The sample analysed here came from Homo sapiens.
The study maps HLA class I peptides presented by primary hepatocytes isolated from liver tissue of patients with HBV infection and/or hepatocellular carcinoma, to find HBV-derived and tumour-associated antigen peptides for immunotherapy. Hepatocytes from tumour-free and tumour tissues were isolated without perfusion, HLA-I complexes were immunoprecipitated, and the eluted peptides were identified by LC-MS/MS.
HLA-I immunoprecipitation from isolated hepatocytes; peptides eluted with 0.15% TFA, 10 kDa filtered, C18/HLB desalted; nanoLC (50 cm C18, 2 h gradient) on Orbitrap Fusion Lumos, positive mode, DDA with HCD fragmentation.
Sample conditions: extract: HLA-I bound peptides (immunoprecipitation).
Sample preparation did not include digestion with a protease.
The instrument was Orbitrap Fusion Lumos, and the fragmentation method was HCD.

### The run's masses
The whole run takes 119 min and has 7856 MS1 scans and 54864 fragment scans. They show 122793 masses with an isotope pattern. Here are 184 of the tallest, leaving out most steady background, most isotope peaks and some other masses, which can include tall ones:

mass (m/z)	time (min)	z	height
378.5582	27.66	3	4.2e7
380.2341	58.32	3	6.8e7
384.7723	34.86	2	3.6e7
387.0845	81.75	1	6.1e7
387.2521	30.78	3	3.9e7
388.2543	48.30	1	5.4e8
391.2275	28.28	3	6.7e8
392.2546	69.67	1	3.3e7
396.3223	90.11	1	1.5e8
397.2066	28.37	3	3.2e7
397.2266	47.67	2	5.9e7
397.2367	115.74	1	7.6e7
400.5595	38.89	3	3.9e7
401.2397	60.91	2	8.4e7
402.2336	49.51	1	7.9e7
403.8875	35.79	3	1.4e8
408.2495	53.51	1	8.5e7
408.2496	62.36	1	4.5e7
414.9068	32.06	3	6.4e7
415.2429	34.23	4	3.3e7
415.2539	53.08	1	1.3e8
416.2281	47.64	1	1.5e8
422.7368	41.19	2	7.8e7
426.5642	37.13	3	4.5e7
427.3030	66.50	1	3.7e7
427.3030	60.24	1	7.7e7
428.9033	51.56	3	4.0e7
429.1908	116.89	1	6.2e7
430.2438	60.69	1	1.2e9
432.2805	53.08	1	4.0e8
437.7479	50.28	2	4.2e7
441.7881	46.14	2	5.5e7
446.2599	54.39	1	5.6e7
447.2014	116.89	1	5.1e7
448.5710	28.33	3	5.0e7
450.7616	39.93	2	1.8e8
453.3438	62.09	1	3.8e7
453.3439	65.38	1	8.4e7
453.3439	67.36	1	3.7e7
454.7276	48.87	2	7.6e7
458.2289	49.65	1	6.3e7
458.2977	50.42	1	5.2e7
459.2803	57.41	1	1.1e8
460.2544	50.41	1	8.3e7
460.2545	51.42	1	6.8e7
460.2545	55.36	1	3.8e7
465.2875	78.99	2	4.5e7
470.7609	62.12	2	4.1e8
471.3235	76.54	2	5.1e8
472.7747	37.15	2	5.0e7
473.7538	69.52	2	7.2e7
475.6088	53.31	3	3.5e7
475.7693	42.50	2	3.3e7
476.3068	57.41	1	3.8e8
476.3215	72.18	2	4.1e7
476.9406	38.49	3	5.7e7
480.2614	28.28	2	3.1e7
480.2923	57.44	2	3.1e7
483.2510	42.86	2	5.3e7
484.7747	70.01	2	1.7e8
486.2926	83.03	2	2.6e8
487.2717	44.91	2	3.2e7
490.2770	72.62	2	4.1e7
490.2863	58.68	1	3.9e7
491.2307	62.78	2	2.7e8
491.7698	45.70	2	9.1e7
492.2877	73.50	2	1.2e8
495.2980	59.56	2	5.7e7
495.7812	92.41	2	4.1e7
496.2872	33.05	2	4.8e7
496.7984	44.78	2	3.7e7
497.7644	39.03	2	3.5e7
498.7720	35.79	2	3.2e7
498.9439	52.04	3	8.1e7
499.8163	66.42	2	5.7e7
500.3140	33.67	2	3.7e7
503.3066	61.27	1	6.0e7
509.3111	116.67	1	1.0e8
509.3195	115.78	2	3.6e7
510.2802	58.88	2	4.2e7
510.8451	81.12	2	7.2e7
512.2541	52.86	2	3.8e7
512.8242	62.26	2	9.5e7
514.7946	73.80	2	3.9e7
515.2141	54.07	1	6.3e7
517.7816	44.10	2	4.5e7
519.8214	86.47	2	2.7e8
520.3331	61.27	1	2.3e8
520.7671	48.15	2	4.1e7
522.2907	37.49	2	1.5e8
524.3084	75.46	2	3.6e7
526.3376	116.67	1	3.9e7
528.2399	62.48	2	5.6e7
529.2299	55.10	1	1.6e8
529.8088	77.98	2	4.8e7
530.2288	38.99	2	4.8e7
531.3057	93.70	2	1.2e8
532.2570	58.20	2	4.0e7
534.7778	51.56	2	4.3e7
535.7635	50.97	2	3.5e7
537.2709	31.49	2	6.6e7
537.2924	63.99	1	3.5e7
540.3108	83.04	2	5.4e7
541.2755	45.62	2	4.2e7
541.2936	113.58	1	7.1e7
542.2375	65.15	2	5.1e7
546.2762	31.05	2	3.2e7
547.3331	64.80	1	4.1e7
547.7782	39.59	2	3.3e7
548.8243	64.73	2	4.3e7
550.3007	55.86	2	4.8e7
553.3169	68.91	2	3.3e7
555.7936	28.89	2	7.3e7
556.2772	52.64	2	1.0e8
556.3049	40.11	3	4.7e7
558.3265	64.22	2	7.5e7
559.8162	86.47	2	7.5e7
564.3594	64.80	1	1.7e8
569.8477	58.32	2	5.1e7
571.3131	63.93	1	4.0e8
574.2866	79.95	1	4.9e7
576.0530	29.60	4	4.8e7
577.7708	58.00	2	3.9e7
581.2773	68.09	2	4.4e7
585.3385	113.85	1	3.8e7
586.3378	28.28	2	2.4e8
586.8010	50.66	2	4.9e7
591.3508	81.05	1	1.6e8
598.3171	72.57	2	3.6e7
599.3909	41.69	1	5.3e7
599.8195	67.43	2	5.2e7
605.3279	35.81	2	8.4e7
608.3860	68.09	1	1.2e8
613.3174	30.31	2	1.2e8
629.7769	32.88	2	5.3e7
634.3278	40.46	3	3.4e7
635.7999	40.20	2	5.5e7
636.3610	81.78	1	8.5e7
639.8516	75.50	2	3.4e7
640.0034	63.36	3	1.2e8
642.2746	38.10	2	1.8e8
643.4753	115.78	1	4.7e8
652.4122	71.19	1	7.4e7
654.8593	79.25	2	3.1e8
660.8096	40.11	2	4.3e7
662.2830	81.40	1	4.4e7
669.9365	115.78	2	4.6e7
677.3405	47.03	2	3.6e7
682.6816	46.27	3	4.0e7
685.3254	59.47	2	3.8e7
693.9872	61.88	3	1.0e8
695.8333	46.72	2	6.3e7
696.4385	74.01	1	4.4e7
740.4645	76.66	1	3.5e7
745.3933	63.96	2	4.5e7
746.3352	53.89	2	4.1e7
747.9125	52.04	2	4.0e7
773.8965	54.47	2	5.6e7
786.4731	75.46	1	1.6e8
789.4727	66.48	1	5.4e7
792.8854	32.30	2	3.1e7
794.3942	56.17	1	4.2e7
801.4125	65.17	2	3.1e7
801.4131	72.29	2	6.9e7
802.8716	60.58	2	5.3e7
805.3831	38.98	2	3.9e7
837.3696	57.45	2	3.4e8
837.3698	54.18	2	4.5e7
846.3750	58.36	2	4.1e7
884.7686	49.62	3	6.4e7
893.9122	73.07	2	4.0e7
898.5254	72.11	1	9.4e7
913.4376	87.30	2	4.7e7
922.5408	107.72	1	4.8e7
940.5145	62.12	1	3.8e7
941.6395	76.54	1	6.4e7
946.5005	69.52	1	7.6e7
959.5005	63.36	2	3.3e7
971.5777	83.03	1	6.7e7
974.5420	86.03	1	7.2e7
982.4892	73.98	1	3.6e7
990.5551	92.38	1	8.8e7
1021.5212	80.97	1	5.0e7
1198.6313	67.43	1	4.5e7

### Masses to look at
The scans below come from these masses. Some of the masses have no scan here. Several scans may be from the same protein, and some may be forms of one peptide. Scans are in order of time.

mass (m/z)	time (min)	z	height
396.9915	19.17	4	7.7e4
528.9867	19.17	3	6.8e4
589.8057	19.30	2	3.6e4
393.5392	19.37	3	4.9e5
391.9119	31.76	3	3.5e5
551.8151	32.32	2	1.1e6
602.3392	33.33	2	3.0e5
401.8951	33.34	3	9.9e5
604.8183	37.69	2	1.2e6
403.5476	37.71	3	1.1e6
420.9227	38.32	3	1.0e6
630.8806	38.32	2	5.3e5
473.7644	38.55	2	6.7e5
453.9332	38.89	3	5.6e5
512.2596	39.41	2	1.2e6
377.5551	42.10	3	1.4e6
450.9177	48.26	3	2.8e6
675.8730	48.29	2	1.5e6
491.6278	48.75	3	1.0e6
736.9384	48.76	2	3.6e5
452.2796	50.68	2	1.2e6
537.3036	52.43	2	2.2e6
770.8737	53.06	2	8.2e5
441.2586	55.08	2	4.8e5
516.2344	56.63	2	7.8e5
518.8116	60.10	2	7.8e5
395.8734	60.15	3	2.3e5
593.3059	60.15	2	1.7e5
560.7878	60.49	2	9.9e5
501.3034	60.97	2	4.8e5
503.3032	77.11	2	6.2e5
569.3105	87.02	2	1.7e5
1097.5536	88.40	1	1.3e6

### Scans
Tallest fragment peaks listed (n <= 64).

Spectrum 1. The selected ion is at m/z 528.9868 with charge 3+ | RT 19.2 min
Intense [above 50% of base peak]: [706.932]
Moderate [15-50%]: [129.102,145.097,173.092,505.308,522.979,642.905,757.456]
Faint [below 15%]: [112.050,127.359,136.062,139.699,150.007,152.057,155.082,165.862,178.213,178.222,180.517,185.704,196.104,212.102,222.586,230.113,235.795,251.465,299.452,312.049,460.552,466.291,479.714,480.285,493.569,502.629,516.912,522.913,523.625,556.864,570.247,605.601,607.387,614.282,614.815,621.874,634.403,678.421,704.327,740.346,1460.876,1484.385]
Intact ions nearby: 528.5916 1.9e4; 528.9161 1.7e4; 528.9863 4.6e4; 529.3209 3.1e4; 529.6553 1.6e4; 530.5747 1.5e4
Peak identities:
- y10++, 556.864
- y11++, 607.387
- y12++, 642.905
- y13++, 678.421
- y14++, 706.932
- y15++, 757.456
- y15+++, 505.308
- b2, 173.092
- b3, 230.113
- y1-H2O, 129.102
- b2-H2O, 155.082
- b3-H2O, 212.102
- a2, 145.097
- prec-H2O+++, 522.979
Putative peptide: ATGAATPKKSAKKTPK
Reliability: 0.90
Source protein: Histone H1.4 (H1-4, P10412)

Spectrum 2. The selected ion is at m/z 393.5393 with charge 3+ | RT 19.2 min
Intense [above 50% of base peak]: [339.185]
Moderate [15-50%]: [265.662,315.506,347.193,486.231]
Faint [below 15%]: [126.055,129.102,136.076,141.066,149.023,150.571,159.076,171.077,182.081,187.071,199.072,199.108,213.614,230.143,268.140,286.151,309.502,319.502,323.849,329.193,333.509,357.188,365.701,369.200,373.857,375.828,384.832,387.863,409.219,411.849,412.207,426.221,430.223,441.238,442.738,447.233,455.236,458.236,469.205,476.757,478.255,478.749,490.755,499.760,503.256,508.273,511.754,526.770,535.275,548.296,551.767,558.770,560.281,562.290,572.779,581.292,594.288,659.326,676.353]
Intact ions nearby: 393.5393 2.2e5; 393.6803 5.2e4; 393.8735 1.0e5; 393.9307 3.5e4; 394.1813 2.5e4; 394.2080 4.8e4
Peak identities:
- y1, 182.081
- y3, 409.219
- y5++, 347.193
- y7++, 447.233
- y8++, 511.754
- b2, 286.151
- b3, 357.188
- b4, 486.231
- y4-NH3, 548.296
- y5-NH3, 676.353
- b2-H2O, 268.140
- b4-NH3, 469.205
- b7-NH3++, 455.236
- b8-NH3++, 490.755
- a3, 329.193
- a4, 458.236
- prec-NH3+++, 387.863
- immonium Y, 136.076
Putative peptide: REAEQRRAY
Reliability: 0.99
Source protein: HLA class I histocompatibility antigen, B alpha chain (HLA-B, P01889)

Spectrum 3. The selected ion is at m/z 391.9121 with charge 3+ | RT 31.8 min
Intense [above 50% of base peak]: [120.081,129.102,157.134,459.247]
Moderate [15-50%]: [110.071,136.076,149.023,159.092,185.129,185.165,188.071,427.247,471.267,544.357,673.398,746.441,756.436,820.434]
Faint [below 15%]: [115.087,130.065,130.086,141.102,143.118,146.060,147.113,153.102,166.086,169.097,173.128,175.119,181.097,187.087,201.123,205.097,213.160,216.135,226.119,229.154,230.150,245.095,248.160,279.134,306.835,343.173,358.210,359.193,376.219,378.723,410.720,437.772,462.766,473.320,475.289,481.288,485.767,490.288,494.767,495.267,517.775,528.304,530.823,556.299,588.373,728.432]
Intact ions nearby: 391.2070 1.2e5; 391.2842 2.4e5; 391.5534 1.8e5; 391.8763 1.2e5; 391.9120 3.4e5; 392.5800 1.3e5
Peak identities:
- y1, 147.113
- y2, 248.160
- y3, 376.219
- y4, 475.289
- y5, 588.373
- y7, 746.441
- y8++, 437.772
- y9++, 481.288
- y10++, 530.823
- b2, 213.160
- y1-H2O, 129.102
- y1-NH3, 130.086
- y2-H2O, 230.150
- y3-H2O, 358.210
- y3-NH3, 359.193
- y7-H2O, 728.432
- a2, 185.165
Putative peptide: LVSKGTLVQTK
Reliability: 0.99
Source protein: Histone H1.4 (H1-4, P10412) (or a close relative)
Apparently also in the isolation window: ALAPM[Oxidation]EAAKVR [z=3] - y1 175.119, b2 185.129, y4 473.320, y5 544.357, y6 673.398, y7 820.434

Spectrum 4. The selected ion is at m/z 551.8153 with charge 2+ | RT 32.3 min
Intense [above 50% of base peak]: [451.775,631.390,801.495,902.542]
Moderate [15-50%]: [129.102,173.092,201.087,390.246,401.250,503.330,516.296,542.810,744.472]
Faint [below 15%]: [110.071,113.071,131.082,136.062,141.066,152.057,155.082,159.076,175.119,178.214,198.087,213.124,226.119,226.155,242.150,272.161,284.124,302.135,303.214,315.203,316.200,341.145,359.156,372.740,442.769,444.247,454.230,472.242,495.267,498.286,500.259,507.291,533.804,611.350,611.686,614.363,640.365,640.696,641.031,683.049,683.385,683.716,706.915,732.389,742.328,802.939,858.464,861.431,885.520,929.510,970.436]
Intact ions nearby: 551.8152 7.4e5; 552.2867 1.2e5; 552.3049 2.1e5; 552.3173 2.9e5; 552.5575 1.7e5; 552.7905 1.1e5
Peak identities:
- y1, 175.119
- y2, 303.214
- y3, 390.246
- y4, 503.330
- y5, 631.390
- y5++, 316.200
- y6, 744.472
- y6++, 372.740
- y7, 801.495
- y7++, 401.250
- y8, 902.542
- y8++, 451.775
- y9++, 516.296
- b2, 201.087
- b3, 302.135
- b4, 359.156
- b5, 472.242
- y5-NH3, 614.363
- y8-NH3, 885.520
- y8-H2O++, 442.769
- y9-H2O++, 507.291
- b3-H2O, 284.124
- b4-H2O, 341.145
- b5-H2O, 454.230
- a2, 173.092
- a5, 444.247
- prec-H2O++, 542.810
- internal TG-CO, 131.082
- internal TG-H2O, 141.066
- internal TG, 159.076
- internal LQ, 242.150
- internal TGL, 272.161
Putative peptide: AETGLQLSKR
Reliability: 0.99
Source protein: Acyl-CoA dehydrogenase family member 11 (ACAD11, Q709F0)

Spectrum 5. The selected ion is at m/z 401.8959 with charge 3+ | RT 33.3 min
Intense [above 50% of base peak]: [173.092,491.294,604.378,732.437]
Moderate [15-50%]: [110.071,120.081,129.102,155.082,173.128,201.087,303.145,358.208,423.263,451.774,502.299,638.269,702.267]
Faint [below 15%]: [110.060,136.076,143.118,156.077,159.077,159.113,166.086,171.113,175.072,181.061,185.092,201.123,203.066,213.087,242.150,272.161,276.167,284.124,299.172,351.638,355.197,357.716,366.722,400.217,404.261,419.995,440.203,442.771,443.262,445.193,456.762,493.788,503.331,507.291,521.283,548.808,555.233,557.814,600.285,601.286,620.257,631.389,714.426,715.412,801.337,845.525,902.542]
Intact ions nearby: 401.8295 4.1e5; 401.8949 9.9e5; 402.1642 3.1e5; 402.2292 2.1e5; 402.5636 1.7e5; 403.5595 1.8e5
Against scan 4, the neutral mass is about 101.05 Da heavier. Shared peaks include that scan's b2. Shifted by that mass: scan 4's y1 to 276.167 (y2 here), y2 to 404.261 (y3 here), y3 to 491.294 (y4 here), y4 to 604.378 (y5 here), y5 to 732.437 (y6 here).
Peak identities:
- y2, 276.167
- y3, 404.261
- y4, 491.294
- y5, 604.378
- y6, 732.437
- y6++, 366.722
- y7, 845.525
- y7++, 423.263
- y8, 902.542
- y8++, 451.774
- y9++, 502.299
- b2, 201.087
- y6-H2O, 714.426
- y6-NH3, 715.412
- y6-H2O++, 357.716
- y6-NH3++, 358.208
- y8-H2O++, 442.771
- y8-NH3++, 443.262
- y9-NH3++, 493.788
- y10-H2O++, 557.814
- b3-H2O, 284.124
- a2, 173.092
- internal GL-CO, 143.118
- internal TG, 159.077
- internal GL, 171.113
- internal LS-CO, 173.128
- internal LS, 201.123
- internal LQ, 242.150
- internal TGL, 272.161
- internal GLQ, 299.172
- internal TGLQ, 400.217
Putative peptide: AETGLQLSKRT
Reliability: 0.99
Source protein: Acyl-CoA dehydrogenase family member 11 (ACAD11, Q709F0)
Apparently also in the isolation window: AEDSVM[Oxidation]DHHF [z=3] - y1 166.086, y2 303.145, y3 440.203, y4 555.233, y5 702.267, y6 801.337

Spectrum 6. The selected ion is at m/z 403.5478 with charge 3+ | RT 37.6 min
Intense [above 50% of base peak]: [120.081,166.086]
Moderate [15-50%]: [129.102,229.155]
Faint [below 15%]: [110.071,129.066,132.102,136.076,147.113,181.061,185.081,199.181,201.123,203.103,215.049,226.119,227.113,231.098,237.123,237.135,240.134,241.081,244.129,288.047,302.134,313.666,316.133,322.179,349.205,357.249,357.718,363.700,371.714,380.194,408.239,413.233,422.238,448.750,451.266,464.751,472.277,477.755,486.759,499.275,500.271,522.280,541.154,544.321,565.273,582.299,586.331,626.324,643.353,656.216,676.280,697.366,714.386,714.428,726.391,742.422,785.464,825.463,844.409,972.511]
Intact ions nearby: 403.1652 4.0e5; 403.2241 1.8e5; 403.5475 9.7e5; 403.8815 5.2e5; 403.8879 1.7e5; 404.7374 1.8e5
Peak identities:
- y1, 166.086
- y2, 237.123
- b5, 643.353
- b5++, 322.179
- b6, 742.422
- b6++, 371.714
- b7++, 422.238
- b8, 972.511
- b8++, 486.759
- b9++, 522.280
- b5-NH3, 626.324
- b5-NH3++, 313.666
- b7-H2O, 825.463
- b7-H2O++, 413.233
- b8-H2O++, 477.755
- a6, 714.428
- internal VT, 201.123
- internal TE-CO, 203.103
- internal TE, 231.098
- internal TEA, 302.134
- immonium F, 120.081
Putative peptide: KTREQVTEAF
Reliability: 0.99
Source protein: Inositol-trisphosphate 3-kinase B (ITPKB, P27987)

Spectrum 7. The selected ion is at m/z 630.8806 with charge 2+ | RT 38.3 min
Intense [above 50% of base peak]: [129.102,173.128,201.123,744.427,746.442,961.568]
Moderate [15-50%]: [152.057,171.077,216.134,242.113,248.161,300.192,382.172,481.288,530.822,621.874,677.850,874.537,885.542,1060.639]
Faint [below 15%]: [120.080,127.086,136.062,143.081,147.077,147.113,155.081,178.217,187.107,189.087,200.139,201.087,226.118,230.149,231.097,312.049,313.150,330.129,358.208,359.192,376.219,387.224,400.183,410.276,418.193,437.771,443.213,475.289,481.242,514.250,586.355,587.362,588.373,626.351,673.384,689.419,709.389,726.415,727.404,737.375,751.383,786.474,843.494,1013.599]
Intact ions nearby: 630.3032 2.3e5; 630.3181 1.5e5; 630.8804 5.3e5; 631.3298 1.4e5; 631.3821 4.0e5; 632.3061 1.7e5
Against scan 3, this peptide measures about 87.03 Da heavier. The peaks in common include that scan's y2, y3, y4, y5, y7, y8++, y9++ and y10++. Moved by the same mass: scan 3's b2 to 300.192 (b3 here).
Peak identities:
- y1, 147.113
- y2, 248.161
- y3, 376.219
- y4, 475.289
- y5, 588.373
- y6, 689.419
- y7, 746.442
- y8, 874.537
- y8++, 437.771
- y9, 961.568
- y9++, 481.288
- y10, 1060.639
- y10++, 530.822
- y11++, 587.362
- b2, 201.123
- b3, 300.192
- b4, 387.224
- b7, 673.384
- b8, 786.474
- b9, 885.542
- b10, 1013.599
- y1-H2O, 129.102
- y2-H2O, 230.149
- y3-H2O, 358.208
- y3-NH3, 359.192
- a2, 173.128
- prec-H2O++, 621.874
- internal VS, 187.107
- internal SK, 216.134
Putative peptide: SLVSKGTLVQTK
Reliability: 0.99
Source protein: Histone H1.4 (H1-4, P10412) (or a close relative)

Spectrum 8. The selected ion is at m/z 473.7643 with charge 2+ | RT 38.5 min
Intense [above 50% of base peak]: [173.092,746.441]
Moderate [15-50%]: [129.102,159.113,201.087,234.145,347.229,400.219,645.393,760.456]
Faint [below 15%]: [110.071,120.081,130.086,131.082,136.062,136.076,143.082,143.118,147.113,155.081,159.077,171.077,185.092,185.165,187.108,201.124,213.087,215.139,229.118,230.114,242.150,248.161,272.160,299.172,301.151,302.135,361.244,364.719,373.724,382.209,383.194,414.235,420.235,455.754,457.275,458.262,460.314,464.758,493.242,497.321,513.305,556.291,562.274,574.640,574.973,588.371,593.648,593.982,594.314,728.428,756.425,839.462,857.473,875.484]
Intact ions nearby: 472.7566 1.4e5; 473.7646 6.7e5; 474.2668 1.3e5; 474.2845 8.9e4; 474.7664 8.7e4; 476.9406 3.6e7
Against scan 4, the neutral mass is about 156.10 Da lighter. Shared peaks include scan 4's b2 and b3. Shifted by that mass: that scan's y2 to 147.113 (y1 here), y3 to 234.145 (y2 here), y4 to 347.229 (y3 here), y6 to 588.371 (y5 here), y7 to 645.393 (y6 here).
Peak identities:
- y1, 147.113
- y2, 234.145
- y3, 347.229
- y5, 588.371
- y6, 645.393
- y7, 746.441
- y7++, 373.724
- y8, 875.484
- b2, 201.087
- b3, 302.135
- y1-H2O, 129.102
- y1-NH3, 130.086
- y4-H2O, 457.275
- y4-NH3, 458.262
- y7-H2O, 728.428
- y7-H2O++, 364.719
- y8-H2O, 857.473
- a2, 173.092
- prec-H2O++, 464.758
- internal TG-CO, 131.082
- internal TG, 159.077
- internal LS, 201.124
- internal LQ, 242.150
- internal TGL, 272.160
- internal GLQ, 299.172
- internal TGLQ, 400.219
Putative peptide: AETGLQLSK
Reliability: 0.99
Source protein: Acyl-CoA dehydrogenase family member 11 (ACAD11, Q709F0)

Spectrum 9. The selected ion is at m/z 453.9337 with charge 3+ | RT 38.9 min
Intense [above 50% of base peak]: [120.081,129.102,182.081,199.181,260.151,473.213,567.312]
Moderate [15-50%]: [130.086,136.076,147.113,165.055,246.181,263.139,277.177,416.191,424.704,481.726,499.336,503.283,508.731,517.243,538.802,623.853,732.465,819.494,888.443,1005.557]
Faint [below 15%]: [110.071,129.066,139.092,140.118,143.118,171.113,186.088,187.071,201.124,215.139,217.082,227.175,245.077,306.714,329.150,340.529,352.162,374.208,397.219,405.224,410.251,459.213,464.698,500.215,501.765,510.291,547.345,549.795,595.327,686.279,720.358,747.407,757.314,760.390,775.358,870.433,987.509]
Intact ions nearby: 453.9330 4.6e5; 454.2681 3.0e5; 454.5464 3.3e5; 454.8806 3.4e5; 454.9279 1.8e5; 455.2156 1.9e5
Peak identities:
- y1, 147.113
- y2, 246.181
- y5, 547.345
- y7, 732.465
- y8, 819.494
- y8++, 410.251
- y10, 1005.557
- y10++, 503.283
- y11++, 538.802
- y12++, 567.312
- y13++, 623.853
- b2, 227.175
- y1-H2O, 129.102
- y1-NH3, 130.086
- a2, 199.181
- internal GAG, 186.088
Putative peptide: LLGAGESGKSTIVK
Reliability: 0.99
Source protein: Guanine nucleotide-binding protein G(i) subunit alpha-2 (GNAI2, P04899) (or a close relative)

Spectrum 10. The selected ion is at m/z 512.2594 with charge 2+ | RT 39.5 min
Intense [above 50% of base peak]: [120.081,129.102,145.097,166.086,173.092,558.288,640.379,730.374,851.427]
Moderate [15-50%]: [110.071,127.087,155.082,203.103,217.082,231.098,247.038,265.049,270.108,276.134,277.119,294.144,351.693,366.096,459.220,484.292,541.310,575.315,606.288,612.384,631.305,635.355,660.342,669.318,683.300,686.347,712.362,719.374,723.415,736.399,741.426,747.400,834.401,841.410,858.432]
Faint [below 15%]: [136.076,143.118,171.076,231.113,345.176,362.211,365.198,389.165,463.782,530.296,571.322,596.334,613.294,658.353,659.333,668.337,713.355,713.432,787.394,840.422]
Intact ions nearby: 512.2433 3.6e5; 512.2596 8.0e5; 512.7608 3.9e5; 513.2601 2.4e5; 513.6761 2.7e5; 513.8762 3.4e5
Peak identities:
- y1, 166.086
- y2, 294.144
- y5, 635.355
- y6, 736.399
- y7, 851.427
- b2, 173.092
- b4, 389.165
- b6, 631.305
- b7, 730.374
- b8, 858.432
- y2-H2O, 276.134
- y2-NH3, 277.119
- y6-NH3, 719.374
- y7-NH3, 834.401
- b2-H2O, 155.082
- b3-H2O, 270.108
- b6-H2O, 613.294
- b7-H2O, 712.362
- b8-H2O, 840.422
- b8-NH3, 841.410
- a2, 145.097
- internal TD, 217.082
- internal DTK, 345.176
- internal DTKN, 459.220
- immonium F, 120.081
Putative peptide: ATDTKNVQF
Reliability: 0.99
Source protein: Guanine nucleotide-binding protein G(i) subunit alpha-2 (GNAI2, P04899) (or a close relative)

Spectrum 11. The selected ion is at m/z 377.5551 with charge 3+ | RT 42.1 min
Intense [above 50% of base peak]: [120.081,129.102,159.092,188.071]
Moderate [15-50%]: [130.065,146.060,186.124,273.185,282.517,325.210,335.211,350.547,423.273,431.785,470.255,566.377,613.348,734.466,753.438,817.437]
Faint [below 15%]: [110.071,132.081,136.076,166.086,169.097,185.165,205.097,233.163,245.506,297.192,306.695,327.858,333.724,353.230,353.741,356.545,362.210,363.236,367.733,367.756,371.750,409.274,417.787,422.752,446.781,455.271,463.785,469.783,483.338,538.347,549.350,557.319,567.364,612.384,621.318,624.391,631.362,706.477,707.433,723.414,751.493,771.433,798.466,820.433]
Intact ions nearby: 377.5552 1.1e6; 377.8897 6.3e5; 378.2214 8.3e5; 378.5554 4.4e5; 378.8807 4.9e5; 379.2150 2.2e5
Peak identities:
- y1, 205.097
- y4, 621.318
- y6, 817.437
- b2, 186.124
- b6++, 333.724
- b8++, 463.785
- y4-CH4SO, 557.319
- y6-CH4SO, 753.438
- b2-NH3, 169.097
- b3-NH3, 297.192
- b6-NH3++, 325.210
- b8-NH3++, 455.271
- immonium W, 159.092
Putative peptide: KGKPVRIM[Oxidation]W
Reliability: 0.99
Source protein: Polyadenylate-binding protein 1 (PABPC1, P11940) (or a close relative)

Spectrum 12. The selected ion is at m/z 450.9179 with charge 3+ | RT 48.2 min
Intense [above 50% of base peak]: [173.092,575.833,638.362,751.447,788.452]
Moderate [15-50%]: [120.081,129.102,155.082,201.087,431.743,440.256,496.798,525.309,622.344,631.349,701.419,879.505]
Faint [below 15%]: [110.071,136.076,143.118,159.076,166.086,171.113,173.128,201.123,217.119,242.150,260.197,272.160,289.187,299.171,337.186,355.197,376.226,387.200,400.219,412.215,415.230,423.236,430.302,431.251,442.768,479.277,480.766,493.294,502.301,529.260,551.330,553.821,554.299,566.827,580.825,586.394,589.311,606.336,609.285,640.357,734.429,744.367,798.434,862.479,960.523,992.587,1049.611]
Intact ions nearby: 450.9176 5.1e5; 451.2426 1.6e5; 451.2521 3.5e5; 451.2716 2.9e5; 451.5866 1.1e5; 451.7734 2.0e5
Against scan 5, the neutral mass is about 147.07 Da heavier. The peaks in common include that scan's b2. Moved by the same mass: scan 5's y2 to 423.236 (y3 here), y3 to 551.330 (y4 here), y4 to 638.362 (y5 here), y5 to 751.447 (y6 here), y6 to 879.505 (y7 here).
Peak identities:
- y1, 166.086
- y3, 423.236
- y4, 551.330
- y5, 638.362
- y6, 751.447
- y6++, 376.226
- y7, 879.505
- y7++, 440.256
- y8, 992.587
- y8++, 496.798
- y9, 1049.611
- y9++, 525.309
- y10++, 575.833
- y11++, 640.357
- b2, 201.087
- y7-NH3, 862.479
- y7-H2O++, 431.251
- y7-NH3++, 431.743
- y10-H2O++, 566.827
- y11-H2O++, 631.349
- a2, 173.092
- internal GL-CO, 143.118
- internal TG, 159.076
- internal GL, 171.113
- internal LS-CO, 173.128
- internal LS, 201.123
- internal LQ, 242.150
- internal TGL, 272.160
- internal GLQ, 299.171
- internal TGLQ, 400.219
- immonium F, 120.081
Putative peptide: AETGLQLSKRTF
Reliability: 0.99
Source protein: Acyl-CoA dehydrogenase family member 11 (ACAD11, Q709F0)

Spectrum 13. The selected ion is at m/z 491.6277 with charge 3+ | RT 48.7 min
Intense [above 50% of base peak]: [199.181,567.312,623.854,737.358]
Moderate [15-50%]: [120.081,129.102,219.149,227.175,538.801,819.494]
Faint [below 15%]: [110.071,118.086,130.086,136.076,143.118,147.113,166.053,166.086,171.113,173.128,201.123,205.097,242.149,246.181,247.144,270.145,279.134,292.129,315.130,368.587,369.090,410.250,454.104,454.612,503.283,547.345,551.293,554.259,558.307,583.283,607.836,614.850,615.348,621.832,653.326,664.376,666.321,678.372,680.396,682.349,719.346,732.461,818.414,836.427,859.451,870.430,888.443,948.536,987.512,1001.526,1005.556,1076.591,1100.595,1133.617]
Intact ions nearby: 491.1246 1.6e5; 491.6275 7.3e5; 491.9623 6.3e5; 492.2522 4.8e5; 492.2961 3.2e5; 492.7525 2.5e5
Against scan 9, this peptide measures about 113.08 Da heavier. Shared peaks include that scan's y7, y8, y8++, y10, y10++, y11++, y12++ and y13++.
Peak identities:
- y1, 147.113
- y2, 246.181
- y5, 547.345
- y7, 732.461
- y8, 819.494
- y8++, 410.250
- y9, 948.536
- y10, 1005.556
- y10++, 503.283
- y11, 1076.591
- y11++, 538.801
- y12, 1133.617
- y12++, 567.312
- y13++, 623.854
- y14++, 680.396
- b2, 227.175
- y1-H2O, 129.102
- y1-NH3, 130.086
- y12-H2O++, 558.307
- y13-H2O++, 614.850
- a2, 199.181
- internal LG-CO, 143.118
- internal LG, 171.113
- internal LGA, 242.149
- internal GAGE, 315.130
- y13-H2O++ iso1, 615.348
Putative peptide: LLLGAGESGKSTIVK
Reliability: 0.99
Source protein: Guanine nucleotide-binding protein G(i) subunit alpha-2 (GNAI2, P04899) (or a close relative)

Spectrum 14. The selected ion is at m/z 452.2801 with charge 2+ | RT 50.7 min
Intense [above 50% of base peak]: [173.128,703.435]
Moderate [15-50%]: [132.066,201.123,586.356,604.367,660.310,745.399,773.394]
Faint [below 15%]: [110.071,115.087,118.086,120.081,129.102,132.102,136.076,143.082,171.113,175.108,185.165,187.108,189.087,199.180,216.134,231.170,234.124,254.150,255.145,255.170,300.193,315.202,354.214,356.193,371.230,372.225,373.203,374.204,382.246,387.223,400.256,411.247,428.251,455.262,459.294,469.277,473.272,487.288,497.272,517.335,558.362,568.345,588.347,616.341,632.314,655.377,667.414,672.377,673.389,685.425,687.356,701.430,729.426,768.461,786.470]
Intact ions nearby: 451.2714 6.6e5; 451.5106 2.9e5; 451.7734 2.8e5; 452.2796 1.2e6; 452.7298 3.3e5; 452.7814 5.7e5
Relative to scan 7, the neutral mass is about 357.20 Da lighter. Recurring here: scan 7's b2, b3, b4, b7 and b8. Shifted by that mass: scan 7's y4 to 118.086 (y1 here), y5 to 231.170 (y2 here), y8 to 517.335 (y5 here), y9 to 604.367 (y6 here), y10 to 703.435 (y7 here).
Peak identities:
- y1, 118.086
- y2, 231.170
- y5, 517.335
- y6, 604.367
- y7, 703.435
- b2, 201.123
- b3, 300.193
- b4, 387.223
- b7, 673.389
- b8, 786.470
- y4-H2O, 371.230
- y6-H2O, 586.356
- y7-H2O, 685.425
- b7-H2O, 655.377
- b8-H2O, 768.461
- a2, 173.128
- internal VS, 187.108
- internal SK, 216.134
- internal VSK, 315.202
- internal VSKG, 372.225
- internal SKGT, 374.204
- internal KGTL, 400.256
Putative peptide: SLVSKGTLV
Reliability: 0.99
Source protein: Histone H1.4 (H1-4, P10412) (or a close relative)

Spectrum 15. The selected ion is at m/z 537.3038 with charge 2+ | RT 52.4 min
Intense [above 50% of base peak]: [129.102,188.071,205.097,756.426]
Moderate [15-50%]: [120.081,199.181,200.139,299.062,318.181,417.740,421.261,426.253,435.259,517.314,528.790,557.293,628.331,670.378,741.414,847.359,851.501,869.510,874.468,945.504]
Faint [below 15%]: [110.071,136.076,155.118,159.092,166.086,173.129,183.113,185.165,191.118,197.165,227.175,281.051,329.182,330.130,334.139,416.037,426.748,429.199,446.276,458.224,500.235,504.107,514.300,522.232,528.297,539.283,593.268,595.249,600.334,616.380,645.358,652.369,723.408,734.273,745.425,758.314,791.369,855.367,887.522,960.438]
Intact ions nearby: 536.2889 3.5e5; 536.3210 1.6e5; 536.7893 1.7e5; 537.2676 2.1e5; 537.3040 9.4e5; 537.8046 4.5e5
Peak identities:
- y1, 205.097
- y2, 318.181
- y3, 446.276
- y4, 517.314
- y5, 616.380
- y6, 745.425
- y7, 874.468
- y8, 945.504
- b2, 200.139
- b3, 329.182
- b4, 458.224
- b5, 557.293
- b6, 628.331
- b7, 756.426
- b8, 869.510
- b8++, 435.259
- b2-NH3, 183.113
- b5-H2O, 539.283
- b8-H2O, 851.501
- b8-H2O++, 426.253
- b8-NH3++, 426.748
- a6, 600.334
- prec-H2O++, 528.297
- prec-NH3++, 528.790
- internal AEE, 330.130
- internal AEEV, 429.199
- immonium W, 159.092
Putative peptide: KAEEVAKLW
Reliability: 0.99
Source protein: ETS domain-containing protein Elk-3 (ELK3, P41970)

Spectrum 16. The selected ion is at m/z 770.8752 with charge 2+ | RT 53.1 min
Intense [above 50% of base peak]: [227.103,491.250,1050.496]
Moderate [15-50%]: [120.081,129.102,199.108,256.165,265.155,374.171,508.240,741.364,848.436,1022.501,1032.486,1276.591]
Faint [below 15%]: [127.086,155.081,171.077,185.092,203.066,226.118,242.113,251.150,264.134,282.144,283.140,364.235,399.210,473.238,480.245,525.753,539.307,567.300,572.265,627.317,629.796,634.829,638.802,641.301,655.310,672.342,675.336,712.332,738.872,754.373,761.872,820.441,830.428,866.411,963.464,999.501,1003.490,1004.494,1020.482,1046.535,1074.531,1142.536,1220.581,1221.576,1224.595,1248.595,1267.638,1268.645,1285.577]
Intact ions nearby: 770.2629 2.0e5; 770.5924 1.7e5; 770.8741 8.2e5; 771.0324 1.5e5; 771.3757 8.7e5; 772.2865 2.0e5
Peak identities:
- y2, 265.155
- y4, 491.250
- y6, 675.336
- y11, 1267.638
- b2, 203.066
- b6, 641.301
- b8, 866.411
- b9, 963.464
- b10, 1050.496
- b10++, 525.753
- b12, 1276.591
- b12++, 638.802
- b13++, 712.332
- y4-H2O, 473.238
- y7-H2O, 754.373
- b10-H2O, 1032.486
- b12-H2O++, 629.796
- a10, 1022.501
- a12, 1248.595
- prec-H2O++, 761.872
- internal PS, 185.092
- internal PE-CO, 199.108
- internal QP, 226.118
- internal PE, 227.103
- internal PPS-H2O, 264.134
- internal PPS, 282.144
- internal PEF, 374.171
- internal RNQ, 399.210
- internal PPSPE, 508.240
- internal PPSPEF, 655.310
- immonium F, 120.081
- y11 iso1, 1268.645
Putative peptide: SDAPRNQPPSPEFV
Reliability: 0.99
Source protein: Guanidino acid hydrolase, mitochondrial (AGMAT, Q9BSE5)

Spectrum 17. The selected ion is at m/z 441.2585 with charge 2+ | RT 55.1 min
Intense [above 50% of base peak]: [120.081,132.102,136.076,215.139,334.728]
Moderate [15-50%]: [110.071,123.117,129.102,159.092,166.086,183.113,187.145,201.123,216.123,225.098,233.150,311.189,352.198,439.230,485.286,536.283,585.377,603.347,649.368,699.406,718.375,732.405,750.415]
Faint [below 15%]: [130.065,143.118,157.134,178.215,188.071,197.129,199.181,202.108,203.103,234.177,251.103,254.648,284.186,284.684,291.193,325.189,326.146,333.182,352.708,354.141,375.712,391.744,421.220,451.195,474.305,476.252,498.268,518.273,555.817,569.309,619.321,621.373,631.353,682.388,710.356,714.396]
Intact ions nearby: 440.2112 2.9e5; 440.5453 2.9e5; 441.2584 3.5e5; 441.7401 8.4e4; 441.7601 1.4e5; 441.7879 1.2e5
Peak identities:
- y1, 132.102
- y2, 233.150
- b2, 215.139
- b3, 352.198
- b4, 439.230
- b5, 536.283
- b6, 649.368
- b6++, 325.189
- b7, 750.415
- b7++, 375.712
- b2-H2O, 197.129
- b4-H2O, 421.220
- b5-H2O, 518.273
- b6-H2O, 631.353
- b7-H2O, 732.405
- a2, 187.145
- a6, 621.373
- internal THS, 326.146
- immonium H, 110.071
Putative peptide: ITHSPLTI
Reliability: 0.90
Source protein: Guanine nucleotide-binding protein G(i) subunit alpha-2 (GNAI2, P04899)

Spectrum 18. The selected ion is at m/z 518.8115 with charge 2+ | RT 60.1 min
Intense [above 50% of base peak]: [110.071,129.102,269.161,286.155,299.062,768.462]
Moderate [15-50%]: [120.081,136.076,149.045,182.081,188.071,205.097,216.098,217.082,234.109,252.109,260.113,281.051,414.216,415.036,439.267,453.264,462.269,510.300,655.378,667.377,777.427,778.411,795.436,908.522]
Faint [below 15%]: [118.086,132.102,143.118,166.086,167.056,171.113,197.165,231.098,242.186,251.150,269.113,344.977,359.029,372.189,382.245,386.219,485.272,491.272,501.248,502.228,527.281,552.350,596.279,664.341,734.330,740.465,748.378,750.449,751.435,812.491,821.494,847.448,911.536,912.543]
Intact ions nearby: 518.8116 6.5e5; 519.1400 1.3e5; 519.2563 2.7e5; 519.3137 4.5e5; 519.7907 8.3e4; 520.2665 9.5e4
Peak identities:
- y1, 132.102
- y2, 269.161
- y3, 382.245
- y5, 552.350
- y6, 667.377
- y7, 795.436
- y8, 908.522
- b2, 242.186
- b4, 485.272
- b6, 655.378
- b7, 768.462
- b8++, 453.264
- y2-H2O, 251.150
- y7-H2O, 777.427
- y7-NH3, 778.411
- b7-H2O, 750.449
- b7-NH3, 751.435
- a7, 740.465
- prec-NH3++, 510.300
- internal GL-CO, 143.118
- internal GL, 171.113
- immonium H, 110.071
Putative peptide: KLQDGLLHI
Reliability: 0.99
Source protein: Metalloproteinase inhibitor 1 (TIMP1, P01033)

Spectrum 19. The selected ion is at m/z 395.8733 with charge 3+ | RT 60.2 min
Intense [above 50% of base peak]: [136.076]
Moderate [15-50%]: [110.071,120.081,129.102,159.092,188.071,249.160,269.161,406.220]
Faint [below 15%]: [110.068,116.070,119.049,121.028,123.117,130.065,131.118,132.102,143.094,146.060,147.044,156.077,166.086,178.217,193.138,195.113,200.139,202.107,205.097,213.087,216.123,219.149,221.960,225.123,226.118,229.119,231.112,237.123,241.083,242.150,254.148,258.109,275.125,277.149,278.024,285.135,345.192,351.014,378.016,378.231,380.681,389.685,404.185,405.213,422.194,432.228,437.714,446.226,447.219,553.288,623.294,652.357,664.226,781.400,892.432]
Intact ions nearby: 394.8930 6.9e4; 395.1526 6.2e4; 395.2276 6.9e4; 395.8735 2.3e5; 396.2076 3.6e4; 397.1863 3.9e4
Peak identities:
- y1, 132.102
- y2, 269.161
- y3, 406.220
- y4, 553.288
- y4++, 277.149
- y5, 652.357
- y6, 781.400
- b3, 405.213
- y7-NH3, 892.432
- y7-H2O++, 446.226
- a2, 249.160
- internal EV, 229.119
- internal LQ, 242.150
- internal QE, 258.109
- internal HH, 275.125
- internal FH, 285.135
- internal FHH, 422.194
- immonium H, 110.071
- immonium F, 120.081
- immonium Y, 136.076
Putative peptide: YLQEVFHHL
Reliability: 0.99
Source protein: EF-hand and coiled-coil domain-containing protein 1 (EFCC1, Q9HA90)

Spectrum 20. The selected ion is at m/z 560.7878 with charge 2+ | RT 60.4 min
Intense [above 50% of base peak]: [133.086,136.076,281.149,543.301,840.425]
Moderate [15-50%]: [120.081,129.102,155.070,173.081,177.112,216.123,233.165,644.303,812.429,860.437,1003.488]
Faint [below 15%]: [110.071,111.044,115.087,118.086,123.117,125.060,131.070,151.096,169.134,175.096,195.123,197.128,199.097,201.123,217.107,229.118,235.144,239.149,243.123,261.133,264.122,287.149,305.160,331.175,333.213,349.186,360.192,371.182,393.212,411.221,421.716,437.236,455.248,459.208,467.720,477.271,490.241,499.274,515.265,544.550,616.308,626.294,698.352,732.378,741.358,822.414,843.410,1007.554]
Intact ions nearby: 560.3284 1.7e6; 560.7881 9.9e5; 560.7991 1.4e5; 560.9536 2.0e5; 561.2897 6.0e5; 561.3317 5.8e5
Peak identities:
- y1, 118.086
- y2, 281.149
- y4, 477.271
- b4, 515.265
- b5, 644.303
- b6, 741.358
- b6++, 371.182
- b7, 840.425
- b8, 1003.488
- b5-H2O, 626.294
- b7-H2O, 822.414
- a5, 616.308
- a7, 812.429
- internal PVY, 360.192
- immonium Y, 136.076
Putative peptide: KWEAEPVYV
Reliability: 0.99
Source protein: Zinc-alpha-2-glycoprotein (AZGP1, P25311)

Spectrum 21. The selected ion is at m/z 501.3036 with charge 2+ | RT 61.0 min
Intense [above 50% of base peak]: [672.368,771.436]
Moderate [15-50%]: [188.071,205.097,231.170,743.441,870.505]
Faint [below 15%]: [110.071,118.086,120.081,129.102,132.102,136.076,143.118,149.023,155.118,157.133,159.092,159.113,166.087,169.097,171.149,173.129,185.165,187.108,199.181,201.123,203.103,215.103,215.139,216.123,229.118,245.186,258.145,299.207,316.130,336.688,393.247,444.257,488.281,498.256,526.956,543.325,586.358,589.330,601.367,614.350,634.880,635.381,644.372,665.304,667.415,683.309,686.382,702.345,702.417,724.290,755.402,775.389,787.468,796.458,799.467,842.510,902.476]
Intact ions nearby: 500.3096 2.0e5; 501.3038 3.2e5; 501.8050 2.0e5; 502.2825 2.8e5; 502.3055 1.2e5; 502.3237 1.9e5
Peak identities:
- y1, 132.102
- y2, 231.170
- b4, 444.257
- b5, 543.325
- b6, 672.368
- b6++, 336.688
- b7, 771.436
- b8, 870.505
- a6, 644.372
- a7, 743.441
- a8, 842.510
- internal SV-CO, 159.113
- internal SV-H2O, 169.097
- internal VT-CO, 173.129
- internal SV, 187.108
- internal VT, 201.123
- internal VE, 229.118
Putative peptide: RVTSVEVVL
Reliability: 0.90
Source protein: NACHT, LRR and PYD domains-containing protein 1 (NLRP1, Q9C000)

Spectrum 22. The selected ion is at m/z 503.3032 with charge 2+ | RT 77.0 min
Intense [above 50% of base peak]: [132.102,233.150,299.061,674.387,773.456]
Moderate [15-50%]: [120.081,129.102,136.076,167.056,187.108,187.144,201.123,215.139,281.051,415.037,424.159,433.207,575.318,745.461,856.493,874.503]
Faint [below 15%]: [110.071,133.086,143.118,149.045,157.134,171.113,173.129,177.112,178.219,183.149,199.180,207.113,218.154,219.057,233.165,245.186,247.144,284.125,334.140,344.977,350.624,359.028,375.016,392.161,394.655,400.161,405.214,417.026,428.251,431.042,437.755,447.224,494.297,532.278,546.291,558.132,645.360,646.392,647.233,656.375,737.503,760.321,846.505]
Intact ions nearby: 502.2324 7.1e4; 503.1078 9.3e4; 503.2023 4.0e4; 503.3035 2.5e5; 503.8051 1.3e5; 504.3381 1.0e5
Peak identities:
- y1, 132.102
- y2, 233.150
- b4, 428.251
- b5, 575.318
- b6, 674.387
- b7, 773.456
- b8, 874.503
- b8++, 437.755
- y2-H2O, 215.139
- b6-H2O, 656.375
- b8-H2O, 856.493
- a6, 646.392
- a7, 745.461
- a8, 846.505
- prec-H2O++, 494.297
- internal LG-CO, 143.118
- internal LG, 171.113
- internal VT-CO, 173.129
- internal VT, 201.123
- internal FV, 247.144
- internal GEF, 334.140
- internal GEFV, 433.207
- internal LGEF, 447.224
- immonium F, 120.081
Putative peptide: KLGEFVVTL
Reliability: 0.99
Source protein: Atrial natriuretic peptide receptor 2 (NPR2, P20594)

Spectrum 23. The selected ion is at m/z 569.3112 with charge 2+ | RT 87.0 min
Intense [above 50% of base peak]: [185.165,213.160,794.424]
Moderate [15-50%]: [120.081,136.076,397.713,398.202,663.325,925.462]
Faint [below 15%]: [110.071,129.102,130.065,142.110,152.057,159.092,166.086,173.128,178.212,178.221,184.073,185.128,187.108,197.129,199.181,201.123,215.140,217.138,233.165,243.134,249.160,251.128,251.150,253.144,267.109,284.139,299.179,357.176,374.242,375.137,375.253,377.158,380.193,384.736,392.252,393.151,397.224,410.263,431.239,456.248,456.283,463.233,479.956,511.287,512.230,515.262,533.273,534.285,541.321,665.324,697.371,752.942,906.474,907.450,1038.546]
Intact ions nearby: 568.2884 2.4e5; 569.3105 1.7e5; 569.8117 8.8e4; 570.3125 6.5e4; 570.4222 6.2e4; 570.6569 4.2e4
Peak identities:
- y3, 398.202
- y4, 511.287
- y5, 697.371
- y6, 794.424
- y6++, 397.713
- y7, 925.462
- y7++, 463.233
- y8, 1038.546
- b2, 213.160
- y2-H2O, 243.134
- y3-H2O, 380.193
- y7-H2O, 907.450
- a2, 185.165
- internal IH, 251.150
- internal HE, 267.109
- internal PW, 284.139
- internal PWI, 397.224
- internal PWIH, 534.285
- internal PWIHE, 663.325
- immonium H, 110.071
- immonium W, 159.092
Putative peptide: VLMPWIHEL
Reliability: 0.99
Source protein: NACHT, LRR and PYD domains-containing protein 1 (NLRP1, Q9C000)

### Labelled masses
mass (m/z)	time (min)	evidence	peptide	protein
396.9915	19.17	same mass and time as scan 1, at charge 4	ATGAATPKKSAKKTPK	H1-4
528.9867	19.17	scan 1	ATGAATPKKSAKKTPK	H1-4
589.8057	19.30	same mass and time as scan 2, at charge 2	REAEQRRAY	HLA-B
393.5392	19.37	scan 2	REAEQRRAY	HLA-B
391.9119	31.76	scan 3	LVSKGTLVQTK	H1-4 (or a close relative)
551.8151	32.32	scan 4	AETGLQLSKR	ACAD11
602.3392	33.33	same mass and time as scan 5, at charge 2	AETGLQLSKRT	ACAD11
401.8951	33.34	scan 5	AETGLQLSKRT	ACAD11
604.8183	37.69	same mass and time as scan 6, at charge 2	KTREQVTEAF	ITPKB
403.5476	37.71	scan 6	KTREQVTEAF	ITPKB
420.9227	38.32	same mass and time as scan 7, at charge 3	SLVSKGTLVQTK	H1-4 (or a close relative)
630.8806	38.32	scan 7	SLVSKGTLVQTK	H1-4 (or a close relative)
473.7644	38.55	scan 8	AETGLQLSK	ACAD11
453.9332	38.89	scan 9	LLGAGESGKSTIVK	GNAI2 (or a close relative)
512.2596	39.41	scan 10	ATDTKNVQF	GNAI2 (or a close relative)
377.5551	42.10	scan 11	KGKPVRIM[Oxidation]W	PABPC1 (or a close relative)
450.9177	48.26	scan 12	AETGLQLSKRTF	ACAD11
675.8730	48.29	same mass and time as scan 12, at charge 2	AETGLQLSKRTF	ACAD11
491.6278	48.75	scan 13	LLLGAGESGKSTIVK	GNAI2 (or a close relative)
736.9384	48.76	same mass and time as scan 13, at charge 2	LLLGAGESGKSTIVK	GNAI2 (or a close relative)
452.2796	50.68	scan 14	SLVSKGTLV	H1-4 (or a close relative)
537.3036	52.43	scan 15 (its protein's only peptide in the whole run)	KAEEVAKLW	ELK3 (rests on one peptide)
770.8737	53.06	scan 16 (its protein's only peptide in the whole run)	SDAPRNQPPSPEFV	AGMAT (rests on one peptide)
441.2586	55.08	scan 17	ITHSPLTI	GNAI2
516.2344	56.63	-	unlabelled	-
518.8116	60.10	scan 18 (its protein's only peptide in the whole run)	KLQDGLLHI	TIMP1 (rests on one peptide)
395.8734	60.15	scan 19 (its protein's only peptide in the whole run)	YLQEVFHHL	EFCC1 (rests on one peptide)
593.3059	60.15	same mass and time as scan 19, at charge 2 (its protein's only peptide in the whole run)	YLQEVFHHL	EFCC1 (rests on one peptide)
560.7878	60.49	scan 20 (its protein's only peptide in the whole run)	KWEAEPVYV	AZGP1 (rests on one peptide)
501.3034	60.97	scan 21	RVTSVEVVL	NLRP1
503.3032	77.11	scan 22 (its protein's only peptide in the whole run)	KLGEFVVTL	NPR2 (rests on one peptide)
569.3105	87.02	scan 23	VLMPWIHEL	NLRP1
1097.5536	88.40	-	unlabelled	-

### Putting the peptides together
- Scans 1, 3, 7 and 14: 4 peptides of Histone H1.4 (H1-4, P10412). These scans cover residues 86-97 and 141-156 of its 219 residues. 3 of the peptides could also come from a close relative.
- Scans 4, 5, 8 and 12: 4 peptides of Acyl-CoA dehydrogenase family member 11 (ACAD11, Q709F0). These scans cover residues 348-359 of its 780 residues.
- Scans 9, 10, 13 and 17: 4 peptides of Guanine nucleotide-binding protein G(i) subunit alpha-2 (GNAI2, P04899). These scans cover residues 37-51, 279-286 and 327-335 of its 355 residues. 3 of the peptides could also come from a close relative.
- Scans 21 and 23: 2 peptides of NACHT, LRR and PYD domains-containing protein 1 (NLRP1, Q9C000). These scans cover residues 116-124 and 1392-1400 of its 1473 residues.